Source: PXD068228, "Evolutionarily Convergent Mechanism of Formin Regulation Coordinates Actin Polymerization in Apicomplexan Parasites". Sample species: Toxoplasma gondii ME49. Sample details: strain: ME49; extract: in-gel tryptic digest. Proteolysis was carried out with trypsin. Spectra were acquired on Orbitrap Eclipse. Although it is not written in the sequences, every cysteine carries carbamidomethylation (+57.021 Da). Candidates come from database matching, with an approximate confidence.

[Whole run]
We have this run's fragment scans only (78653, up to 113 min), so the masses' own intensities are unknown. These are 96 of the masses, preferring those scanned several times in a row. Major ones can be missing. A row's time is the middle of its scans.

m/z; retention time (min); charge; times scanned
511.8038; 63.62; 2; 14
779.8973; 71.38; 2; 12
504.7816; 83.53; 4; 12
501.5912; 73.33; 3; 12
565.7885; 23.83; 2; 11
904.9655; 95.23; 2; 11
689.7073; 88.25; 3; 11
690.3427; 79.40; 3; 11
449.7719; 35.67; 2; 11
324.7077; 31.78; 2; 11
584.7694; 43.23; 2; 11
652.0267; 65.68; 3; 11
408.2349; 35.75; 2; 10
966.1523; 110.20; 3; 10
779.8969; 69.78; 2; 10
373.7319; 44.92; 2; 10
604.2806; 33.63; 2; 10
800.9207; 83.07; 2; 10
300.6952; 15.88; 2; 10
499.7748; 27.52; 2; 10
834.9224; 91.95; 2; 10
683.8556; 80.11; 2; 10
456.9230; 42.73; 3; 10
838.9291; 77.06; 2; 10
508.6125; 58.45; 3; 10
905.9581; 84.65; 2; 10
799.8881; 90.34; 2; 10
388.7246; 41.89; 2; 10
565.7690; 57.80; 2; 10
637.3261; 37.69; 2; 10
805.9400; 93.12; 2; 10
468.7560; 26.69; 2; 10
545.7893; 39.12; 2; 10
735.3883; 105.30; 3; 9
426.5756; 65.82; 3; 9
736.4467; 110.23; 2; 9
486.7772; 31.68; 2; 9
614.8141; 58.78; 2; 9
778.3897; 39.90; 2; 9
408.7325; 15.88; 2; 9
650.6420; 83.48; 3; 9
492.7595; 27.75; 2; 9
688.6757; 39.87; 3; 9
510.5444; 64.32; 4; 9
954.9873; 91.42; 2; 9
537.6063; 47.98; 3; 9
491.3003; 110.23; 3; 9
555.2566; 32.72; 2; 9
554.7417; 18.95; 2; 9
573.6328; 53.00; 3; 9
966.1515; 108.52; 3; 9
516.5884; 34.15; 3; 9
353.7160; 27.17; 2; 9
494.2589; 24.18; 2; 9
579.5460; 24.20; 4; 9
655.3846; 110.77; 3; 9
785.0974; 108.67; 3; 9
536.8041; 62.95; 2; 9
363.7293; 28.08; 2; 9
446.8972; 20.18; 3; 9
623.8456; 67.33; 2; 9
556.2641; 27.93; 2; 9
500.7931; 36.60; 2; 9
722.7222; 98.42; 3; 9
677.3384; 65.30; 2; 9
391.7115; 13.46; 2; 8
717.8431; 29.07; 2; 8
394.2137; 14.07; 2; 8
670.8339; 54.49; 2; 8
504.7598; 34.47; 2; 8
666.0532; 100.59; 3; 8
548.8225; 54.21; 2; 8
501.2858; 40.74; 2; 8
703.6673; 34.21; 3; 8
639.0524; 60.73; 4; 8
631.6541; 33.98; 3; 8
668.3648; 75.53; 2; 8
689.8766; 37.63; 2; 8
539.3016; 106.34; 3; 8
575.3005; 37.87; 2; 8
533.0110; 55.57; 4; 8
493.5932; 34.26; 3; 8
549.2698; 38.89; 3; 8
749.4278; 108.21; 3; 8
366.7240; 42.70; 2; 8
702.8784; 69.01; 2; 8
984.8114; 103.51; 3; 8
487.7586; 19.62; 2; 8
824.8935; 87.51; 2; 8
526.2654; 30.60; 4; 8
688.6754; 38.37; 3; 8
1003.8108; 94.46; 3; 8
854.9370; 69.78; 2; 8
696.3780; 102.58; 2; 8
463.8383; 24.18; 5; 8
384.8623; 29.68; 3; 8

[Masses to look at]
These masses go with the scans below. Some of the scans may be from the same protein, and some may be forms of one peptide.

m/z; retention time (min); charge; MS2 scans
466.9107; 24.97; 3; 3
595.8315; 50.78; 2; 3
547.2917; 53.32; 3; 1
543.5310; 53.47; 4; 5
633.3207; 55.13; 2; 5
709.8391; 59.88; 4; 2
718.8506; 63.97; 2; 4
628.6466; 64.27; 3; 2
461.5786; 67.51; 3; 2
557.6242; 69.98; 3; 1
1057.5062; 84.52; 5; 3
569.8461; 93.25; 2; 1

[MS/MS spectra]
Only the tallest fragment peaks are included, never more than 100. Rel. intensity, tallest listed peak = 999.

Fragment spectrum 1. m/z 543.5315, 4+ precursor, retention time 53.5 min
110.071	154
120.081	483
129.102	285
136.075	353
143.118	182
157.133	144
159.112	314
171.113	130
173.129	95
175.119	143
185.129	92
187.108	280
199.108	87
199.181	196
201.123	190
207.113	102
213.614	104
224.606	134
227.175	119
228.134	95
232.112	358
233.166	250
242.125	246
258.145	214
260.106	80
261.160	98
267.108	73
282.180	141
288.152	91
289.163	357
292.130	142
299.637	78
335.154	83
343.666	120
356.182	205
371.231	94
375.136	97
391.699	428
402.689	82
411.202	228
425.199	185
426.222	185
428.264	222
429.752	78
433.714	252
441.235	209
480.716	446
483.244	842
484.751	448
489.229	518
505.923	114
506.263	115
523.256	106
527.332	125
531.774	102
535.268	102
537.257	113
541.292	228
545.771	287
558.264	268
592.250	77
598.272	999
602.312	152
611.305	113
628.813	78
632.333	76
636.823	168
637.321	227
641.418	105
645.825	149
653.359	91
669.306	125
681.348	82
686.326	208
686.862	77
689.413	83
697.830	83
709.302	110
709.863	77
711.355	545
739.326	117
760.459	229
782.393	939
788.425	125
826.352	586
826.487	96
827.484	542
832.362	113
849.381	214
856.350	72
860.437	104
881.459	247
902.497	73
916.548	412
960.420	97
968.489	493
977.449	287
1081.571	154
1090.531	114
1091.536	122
Peaks accounted for:
175.119 → y1+
289.163 → y3+
426.222 → y4+
213.614 → y4++
483.244 → y5+
242.125 → y5++
598.272 → y6+
299.637 → y6++
711.355 → y7+
356.182 → y7++
782.393 → y8+
391.699 → y8++
881.459 → y9+
441.235 → y9++
968.489 → y10+
484.751 → y10++
1081.571 → y11+
541.292 → y11++
558.264 → b4+
686.326 → b5+
343.666 → b5++
849.381 → b6+
425.199 → b6++
977.449 → b7+
489.229 → b7++
1090.531 → b8+
545.771 → b8++
602.312 → b9++
645.825 → b10++
653.359 → y13-NH3++
669.306 → b5-NH3+
335.154 → b5-NH3++
832.362 → b6-NH3+
960.420 → b7-NH3+
480.716 → b7-NH3++
537.257 → b8-NH3++
636.823 → b10-H2O++
637.321 → b10-NH3++
143.118 → int(VA-CO)
157.133 → int(AL-CO)
159.112 → int(SV-CO)
171.113 → int(VA)
173.129 → int(LS-CO)
185.129 → int(AL)
187.108 → int(SV)
199.181 → int(IL-CO)
201.123 → int(LS)
227.175 → int(IL)
258.145 → int(SVA)
267.108 → int(EH)
292.130 → int(QY)
371.231 → int(LSVA)
110.071 → immonium H
136.075 → immonium Y
1091.536 → b8+ isotope
Assignment: KYEHQYQILSVALDGHGGR (prob. 99%)
Source protein: U5 snRNP-specific protein (TGME49_310860, A0A125YQE6)

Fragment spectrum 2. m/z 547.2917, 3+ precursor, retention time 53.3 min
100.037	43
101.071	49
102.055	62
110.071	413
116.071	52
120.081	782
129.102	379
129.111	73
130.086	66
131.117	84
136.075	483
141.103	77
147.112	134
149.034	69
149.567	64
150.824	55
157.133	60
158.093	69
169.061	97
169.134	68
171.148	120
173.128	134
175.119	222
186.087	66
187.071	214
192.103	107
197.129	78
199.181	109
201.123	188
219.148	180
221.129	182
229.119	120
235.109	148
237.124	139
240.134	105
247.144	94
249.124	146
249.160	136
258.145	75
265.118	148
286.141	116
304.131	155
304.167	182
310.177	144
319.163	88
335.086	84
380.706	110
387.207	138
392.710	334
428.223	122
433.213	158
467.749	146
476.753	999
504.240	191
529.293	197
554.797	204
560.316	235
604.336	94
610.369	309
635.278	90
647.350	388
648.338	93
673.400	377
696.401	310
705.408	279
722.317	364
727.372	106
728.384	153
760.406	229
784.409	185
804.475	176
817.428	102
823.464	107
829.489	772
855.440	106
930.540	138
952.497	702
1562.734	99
Peaks accounted for:
175.119 → y1+
560.316 → y5+
647.350 → y6+
784.409 → y7+
392.710 → y7++
855.440 → y8+
428.223 → y8++
952.497 → y9+
476.753 → y9++
554.797 → y11++
604.336 → y12++
187.071 → b2+
286.141 → b3+
433.213 → b4+
158.093 → y1-NH3+
467.749 → y9-H2O++
169.061 → b2-H2O+
102.055 → a1+
258.145 → a3+
304.167 → int(GVF)
110.071 → immonium H
120.081 → immonium F
Assignment: EGVFVGVPAHSSLNAR (prob. 99%)
Source protein: Uncharacterized protein (TGME49_286270, S8F5D6)

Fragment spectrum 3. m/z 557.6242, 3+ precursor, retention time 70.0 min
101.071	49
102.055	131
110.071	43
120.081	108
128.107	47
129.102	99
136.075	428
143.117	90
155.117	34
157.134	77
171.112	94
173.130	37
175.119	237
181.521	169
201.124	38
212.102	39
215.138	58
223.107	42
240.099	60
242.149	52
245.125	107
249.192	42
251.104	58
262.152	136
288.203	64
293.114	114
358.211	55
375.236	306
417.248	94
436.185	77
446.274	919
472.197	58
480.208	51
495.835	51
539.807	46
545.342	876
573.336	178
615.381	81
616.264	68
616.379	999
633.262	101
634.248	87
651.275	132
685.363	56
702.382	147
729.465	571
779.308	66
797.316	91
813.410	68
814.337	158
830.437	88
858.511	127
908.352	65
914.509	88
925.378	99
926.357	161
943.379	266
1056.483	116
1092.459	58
Peaks accounted for:
175.119 → y1+
288.203 → y2+
375.236 → y3+
358.211 → y6++
171.112 → a2+
110.071 → immonium H
120.081 → immonium F
Assignment: TPHIGDTFSSPRSLR (prob. 40%)
Source protein: Uncharacterized protein (TGME49_286270, S8F5D6), if the peptide is right

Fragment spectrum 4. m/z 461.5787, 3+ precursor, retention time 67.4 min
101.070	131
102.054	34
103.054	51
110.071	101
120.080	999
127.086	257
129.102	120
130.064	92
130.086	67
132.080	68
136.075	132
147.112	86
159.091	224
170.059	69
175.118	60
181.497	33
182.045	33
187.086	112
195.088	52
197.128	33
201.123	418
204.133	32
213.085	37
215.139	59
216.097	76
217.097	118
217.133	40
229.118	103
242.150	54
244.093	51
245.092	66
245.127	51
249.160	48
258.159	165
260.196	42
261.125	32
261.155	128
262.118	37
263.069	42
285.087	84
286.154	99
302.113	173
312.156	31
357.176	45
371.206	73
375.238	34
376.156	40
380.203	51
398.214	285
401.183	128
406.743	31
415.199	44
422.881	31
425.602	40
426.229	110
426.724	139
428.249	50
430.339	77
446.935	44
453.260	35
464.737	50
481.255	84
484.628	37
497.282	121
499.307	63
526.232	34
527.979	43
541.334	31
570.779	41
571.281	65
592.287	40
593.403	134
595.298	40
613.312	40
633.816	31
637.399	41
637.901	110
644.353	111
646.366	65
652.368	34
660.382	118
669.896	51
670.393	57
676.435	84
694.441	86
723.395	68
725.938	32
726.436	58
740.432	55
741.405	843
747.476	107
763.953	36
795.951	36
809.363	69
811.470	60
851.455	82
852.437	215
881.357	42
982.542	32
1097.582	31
Peaks accounted for:
147.112 → y1+
204.133 → y2+
261.155 → y3+
398.214 → y4+
497.282 → y5+
644.353 → y6+
741.405 → y7+
371.206 → y7++
982.542 → y9+
1097.582 → y10+
286.154 → b2+
401.183 → b3+
129.102 → y1-H2O+
130.086 → y1-NH3+
380.203 → y4-H2O+
852.437 → y8-NH3+
426.724 → y8-NH3++
633.816 → y11-NH3++
258.159 → a2+
195.088 → int(HG)
201.123 → int(DI-CO)
217.133 → int(PF-CO)
229.118 → int(DI)
242.150 → int(IQ)
245.127 → int(PF)
302.113 → int(WD)
357.176 → int(DIQ)
415.199 → int(WDI)
481.255 → int(PFVH)
595.298 → int(PFVHGG)
101.070 → immonium Q
110.071 → immonium H
120.080 → immonium F
159.091 → immonium W
Assignment: VWDIQPFVHGGK (prob. 99%)
Source protein: U5 snRNP-specific protein (TGME49_310860, A0A125YQE6)

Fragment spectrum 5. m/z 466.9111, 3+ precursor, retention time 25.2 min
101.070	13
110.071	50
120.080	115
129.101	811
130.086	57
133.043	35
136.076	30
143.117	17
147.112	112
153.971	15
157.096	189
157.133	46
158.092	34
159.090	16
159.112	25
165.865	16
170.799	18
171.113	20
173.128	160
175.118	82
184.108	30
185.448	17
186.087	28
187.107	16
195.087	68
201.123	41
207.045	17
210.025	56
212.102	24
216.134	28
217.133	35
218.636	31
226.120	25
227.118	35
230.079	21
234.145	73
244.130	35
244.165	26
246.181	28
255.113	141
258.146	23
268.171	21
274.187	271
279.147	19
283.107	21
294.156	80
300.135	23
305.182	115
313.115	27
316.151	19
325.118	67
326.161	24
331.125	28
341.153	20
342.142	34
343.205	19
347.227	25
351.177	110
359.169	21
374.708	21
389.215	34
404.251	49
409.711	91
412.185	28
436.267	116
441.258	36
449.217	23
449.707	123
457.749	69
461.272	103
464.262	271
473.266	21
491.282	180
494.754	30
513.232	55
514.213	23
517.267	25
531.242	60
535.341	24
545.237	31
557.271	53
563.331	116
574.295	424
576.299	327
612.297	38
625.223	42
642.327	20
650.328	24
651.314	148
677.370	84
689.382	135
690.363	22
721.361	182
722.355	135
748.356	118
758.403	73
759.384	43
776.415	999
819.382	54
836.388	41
Peaks accounted for:
147.112 → y1+
234.145 → y2+
305.182 → y3+
404.251 → y4+
491.282 → y5+
651.314 → y6+
326.161 → y6++
722.355 → y7+
836.388 → y8+
195.087 → b2+
294.156 → b3+
351.177 → b4+
464.262 → b5+
563.331 → b6+
677.370 → b7+
374.708 → b8++
129.101 → y1-H2O+
130.086 → y1-NH3+
216.134 → y2-H2O+
473.266 → y5-H2O+
436.267 → a5+
258.146 → int(SVA)
110.071 → immonium H
133.043 → immonium C(cam)
Assignment: GHVGIVNACSVASK (prob. 99%)
Source protein: U5 snRNP-specific protein (TGME49_310860, A0A125YQE6)
Probably mixed in: NPFGQDVR (2+), giving y1+ 175.118, b2+ 212.102, y2+ 274.187, b3+ 359.169, y3+ 389.215, y5+ 574.295, y6+ 721.361

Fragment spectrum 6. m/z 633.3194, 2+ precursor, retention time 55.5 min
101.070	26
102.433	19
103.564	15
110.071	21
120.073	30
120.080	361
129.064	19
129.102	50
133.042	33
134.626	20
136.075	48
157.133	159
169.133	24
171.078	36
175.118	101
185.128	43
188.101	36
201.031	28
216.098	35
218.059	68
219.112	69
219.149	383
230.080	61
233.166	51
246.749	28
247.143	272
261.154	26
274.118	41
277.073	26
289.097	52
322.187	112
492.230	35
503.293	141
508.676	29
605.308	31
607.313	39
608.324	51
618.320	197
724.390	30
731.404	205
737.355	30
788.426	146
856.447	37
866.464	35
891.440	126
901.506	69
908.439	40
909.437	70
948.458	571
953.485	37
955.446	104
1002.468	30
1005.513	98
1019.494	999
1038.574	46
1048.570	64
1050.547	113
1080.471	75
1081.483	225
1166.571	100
Peaks accounted for:
175.118 → y1+
503.293 → y4+
618.320 → y5+
731.404 → y6+
891.440 → y7+
948.458 → y8+
1019.494 → y9+
1166.571 → y10+
247.143 → b2+
1002.468 → y9-NH3+
219.149 → a2+
101.070 → int(AG-CO)
129.064 → int(AG)
188.101 → int(NT-CO)
216.098 → int(NT)
218.059 → int(GC)
219.112 → int(FA)
289.097 → int(AGC)
120.080 → immonium F
133.042 → immonium C(cam)
Assignment: VFAGCLDNTIR (prob. 99%)
Source protein: U5 snRNP-specific protein (TGME49_310860, A0A125YQE6)

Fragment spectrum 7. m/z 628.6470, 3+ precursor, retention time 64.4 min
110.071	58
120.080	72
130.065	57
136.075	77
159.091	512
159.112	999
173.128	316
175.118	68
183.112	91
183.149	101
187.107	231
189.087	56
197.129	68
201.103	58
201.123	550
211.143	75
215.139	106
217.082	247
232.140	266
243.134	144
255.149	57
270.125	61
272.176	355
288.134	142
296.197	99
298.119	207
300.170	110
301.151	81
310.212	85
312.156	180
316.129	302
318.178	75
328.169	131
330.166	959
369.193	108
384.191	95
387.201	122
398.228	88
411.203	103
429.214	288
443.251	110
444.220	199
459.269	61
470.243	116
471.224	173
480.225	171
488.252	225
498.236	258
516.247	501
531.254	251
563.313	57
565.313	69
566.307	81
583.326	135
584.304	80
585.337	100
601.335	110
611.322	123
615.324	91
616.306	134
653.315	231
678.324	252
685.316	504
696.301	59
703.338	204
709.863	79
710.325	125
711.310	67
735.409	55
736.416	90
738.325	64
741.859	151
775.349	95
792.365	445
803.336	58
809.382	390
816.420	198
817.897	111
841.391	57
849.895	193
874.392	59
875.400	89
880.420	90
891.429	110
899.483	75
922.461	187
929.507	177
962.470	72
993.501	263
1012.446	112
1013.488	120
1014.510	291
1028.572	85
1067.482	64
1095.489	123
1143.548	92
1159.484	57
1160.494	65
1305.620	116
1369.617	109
Peaks accounted for:
175.118 → y1+
232.140 → y2+
444.220 → y4+
531.254 → y5+
678.324 → y6+
792.365 → y7+
891.429 → y8+
962.470 → y9+
201.123 → b2+
809.382 → b8+
922.461 → b9+
993.501 → b10+
775.349 → y7-NH3+
874.392 → y8-NH3+
183.112 → b2-H2O+
488.252 → b10-H2O++
817.897 → b16-H2O++
173.128 → a2+
110.071 → immonium H
120.080 → immonium F
Assignment: LSGHEGEVLAVNFSPDGR (prob. 99%)
Source protein: U5 snRNP-specific protein (TGME49_310860, A0A125YQE6)
Probably mixed in: MPVLLSPADASR (2+), giving b3+ 328.169, y6+ 616.306, y7+ 703.338, y8+ 816.420, y9+ 929.507, y10+ 1028.572

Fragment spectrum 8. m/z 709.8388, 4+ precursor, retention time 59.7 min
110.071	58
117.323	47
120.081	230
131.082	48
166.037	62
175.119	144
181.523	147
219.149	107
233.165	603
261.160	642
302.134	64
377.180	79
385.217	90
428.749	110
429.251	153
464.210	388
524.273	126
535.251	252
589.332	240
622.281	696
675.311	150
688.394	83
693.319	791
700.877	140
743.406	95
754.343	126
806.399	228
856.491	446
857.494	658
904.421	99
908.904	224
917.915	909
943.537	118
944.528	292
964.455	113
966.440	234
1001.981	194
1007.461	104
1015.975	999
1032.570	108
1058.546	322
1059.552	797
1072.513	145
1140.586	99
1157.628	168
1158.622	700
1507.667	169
Peaks accounted for:
175.119 → y1+
377.180 → y3+
464.210 → y4+
535.251 → y5+
622.281 → y6+
693.319 → y7+
806.399 → y8+
964.455 → b10+
1507.667 → b14+
754.343 → b14++
917.915 → b17++
966.440 → b18++
1015.975 → b19++
1072.513 → b20++
675.311 → y7-H2O+
908.904 → b17-H2O++
1007.461 → b19-NH3++
524.273 → int(PTEPV)
110.071 → immonium H
120.081 → immonium F
Assignment: LPGHSGSVNDVCFHPTEPVIASASSDR (prob. 90%)
Source protein: U5 snRNP-specific protein (TGME49_310860, A0A125YQE6)

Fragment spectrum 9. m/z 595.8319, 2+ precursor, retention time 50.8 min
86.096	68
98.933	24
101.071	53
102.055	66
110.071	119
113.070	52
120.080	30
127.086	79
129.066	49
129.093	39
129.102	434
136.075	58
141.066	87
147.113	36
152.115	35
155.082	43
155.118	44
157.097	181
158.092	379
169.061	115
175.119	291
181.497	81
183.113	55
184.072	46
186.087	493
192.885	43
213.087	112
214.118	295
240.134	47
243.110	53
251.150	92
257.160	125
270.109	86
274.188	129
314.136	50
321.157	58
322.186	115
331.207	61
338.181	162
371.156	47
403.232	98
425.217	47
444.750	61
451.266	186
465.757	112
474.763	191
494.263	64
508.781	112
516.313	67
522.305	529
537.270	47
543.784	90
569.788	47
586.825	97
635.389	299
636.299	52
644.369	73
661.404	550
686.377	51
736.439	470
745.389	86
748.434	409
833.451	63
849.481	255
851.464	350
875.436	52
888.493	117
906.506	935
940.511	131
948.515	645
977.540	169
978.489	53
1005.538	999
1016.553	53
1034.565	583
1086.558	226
Peaks accounted for:
175.119 → y1+
338.181 → y2+
451.266 → y3+
661.404 → y5+
748.434 → y6+
849.481 → y7+
906.506 → y8+
977.540 → y9+
1034.565 → y10+
157.097 → b2+
214.118 → b3+
158.092 → y1-NH3+
321.157 → y2-NH3+
888.493 → y8-H2O+
444.750 → y8-H2O++
508.781 → y10-H2O++
425.217 → b6-H2O+
129.102 → a2+
586.825 → p-H2O++
101.071 → int(GA-CO)
129.066 → int(GA)
86.096 → immonium L/I
136.075 → immonium Y
Assignment: GVGAGTSPLLYR (prob. 99%)
Source protein: U5 snRNP-specific protein (TGME49_310860, A0A125YQE6)
Probably mixed in: NAGPDTIALYR (2+), giving b2+ 186.087, b3+ 243.110, y4+ 522.305, y5+ 635.389, y6+ 736.439, y7+ 851.464, y8+ 948.515, y9+ 1005.538

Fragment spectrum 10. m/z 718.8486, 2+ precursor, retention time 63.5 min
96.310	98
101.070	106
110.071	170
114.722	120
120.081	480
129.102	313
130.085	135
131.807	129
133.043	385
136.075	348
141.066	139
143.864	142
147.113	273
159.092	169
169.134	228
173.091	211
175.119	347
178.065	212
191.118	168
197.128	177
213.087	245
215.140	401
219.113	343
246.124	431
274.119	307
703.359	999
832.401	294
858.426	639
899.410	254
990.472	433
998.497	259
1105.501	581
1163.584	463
Peaks accounted for:
175.119 → y1+
703.359 → y6+
832.401 → y7+
990.472 → y9+
1105.501 → y10+
219.113 → b2+
191.118 → a2+
120.081 → immonium F
133.043 → immonium C(cam)
Assignment: FALDGTEPASCLR (prob. 99%)
Source protein: Uncharacterized protein (TGME49_286270, S8F5D6)

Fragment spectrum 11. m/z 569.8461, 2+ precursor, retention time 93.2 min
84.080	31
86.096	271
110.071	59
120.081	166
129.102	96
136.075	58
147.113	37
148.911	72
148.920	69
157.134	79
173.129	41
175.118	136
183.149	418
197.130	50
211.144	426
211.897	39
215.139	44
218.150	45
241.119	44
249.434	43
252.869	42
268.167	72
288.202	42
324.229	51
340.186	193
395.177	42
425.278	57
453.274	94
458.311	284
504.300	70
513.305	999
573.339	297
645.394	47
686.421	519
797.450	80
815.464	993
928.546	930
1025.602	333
Peaks accounted for:
175.118 → y1+
288.202 → y2+
458.311 → y4+
573.339 → y5+
686.421 → y6+
815.464 → y7+
928.546 → y8+
1025.602 → y9+
513.305 → y9++
211.144 → b2+
324.229 → b3+
453.274 → b4+
797.450 → y7-H2O+
504.300 → y9-H2O++
183.149 → a2+
425.278 → a4+
340.186 → int(PLE)
86.096 → immonium L/I
Assignment: LPLELDGLLR (prob. 99%)
Source protein: Uncharacterized protein (TGME49_286270, S8F5D6)

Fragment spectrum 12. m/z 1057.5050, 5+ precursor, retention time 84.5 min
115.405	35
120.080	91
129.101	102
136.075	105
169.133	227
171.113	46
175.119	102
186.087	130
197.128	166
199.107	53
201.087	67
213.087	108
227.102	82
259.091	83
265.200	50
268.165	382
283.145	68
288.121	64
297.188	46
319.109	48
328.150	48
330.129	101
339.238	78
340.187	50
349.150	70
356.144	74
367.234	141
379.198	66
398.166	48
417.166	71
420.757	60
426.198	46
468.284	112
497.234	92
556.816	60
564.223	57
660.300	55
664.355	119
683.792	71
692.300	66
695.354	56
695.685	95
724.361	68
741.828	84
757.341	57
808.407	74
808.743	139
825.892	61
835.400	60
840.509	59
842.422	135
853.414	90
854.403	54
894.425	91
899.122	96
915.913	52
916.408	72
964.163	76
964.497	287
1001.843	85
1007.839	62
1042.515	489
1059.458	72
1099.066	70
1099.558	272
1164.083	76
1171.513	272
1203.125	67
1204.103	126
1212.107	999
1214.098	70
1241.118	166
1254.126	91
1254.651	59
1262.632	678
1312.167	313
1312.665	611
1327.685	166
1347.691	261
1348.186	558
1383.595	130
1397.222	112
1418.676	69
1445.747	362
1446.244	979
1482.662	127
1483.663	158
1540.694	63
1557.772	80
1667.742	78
Peaks accounted for: no ion series assigned
Assignment: unidentified

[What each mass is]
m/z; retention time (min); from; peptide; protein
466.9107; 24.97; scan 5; GHVGIVNACSVASK; U5 snRNP-specific protein (A0A125YQE6)
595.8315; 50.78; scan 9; GVGAGTSPLLYR; U5 snRNP-specific protein (A0A125YQE6)
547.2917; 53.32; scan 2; EGVFVGVPAHSSLNAR; Uncharacterized protein (S8F5D6)
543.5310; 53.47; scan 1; KYEHQYQILSVALDGHGGR; U5 snRNP-specific protein (A0A125YQE6)
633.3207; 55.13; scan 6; VFAGCLDNTIR; U5 snRNP-specific protein (A0A125YQE6)
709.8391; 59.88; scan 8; LPGHSGSVNDVCFHPTEPVIASASSDR; U5 snRNP-specific protein (A0A125YQE6)
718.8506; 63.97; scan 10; FALDGTEPASCLR; Uncharacterized protein (S8F5D6)
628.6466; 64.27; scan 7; LSGHEGEVLAVNFSPDGR; U5 snRNP-specific protein (A0A125YQE6)
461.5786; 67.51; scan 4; VWDIQPFVHGGK; U5 snRNP-specific protein (A0A125YQE6)
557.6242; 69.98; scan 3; TPHIGDTFSSPRSLR (only a guess); Uncharacterized protein (S8F5D6), if the peptide is right
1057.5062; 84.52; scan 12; not assigned; -
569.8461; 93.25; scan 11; LPLELDGLLR; Uncharacterized protein (S8F5D6)

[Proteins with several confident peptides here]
- Scans 1, 4, 5, 6, 7, 8 and 9: 7 peptides of U5 snRNP-specific protein (TGME49_310860, A0A125YQE6). These scans cover residues 47-64, 134-147, 186-215, 259-270 and 321-359 of its 367 residues.
- Scans 2, 10 and 11: 3 peptides of Uncharacterized protein (TGME49_286270, S8F5D6). These scans cover residues 1484-1496, 3213-3222 and 4222-4237 of its 5829 residues. Scan 3 may belong here too.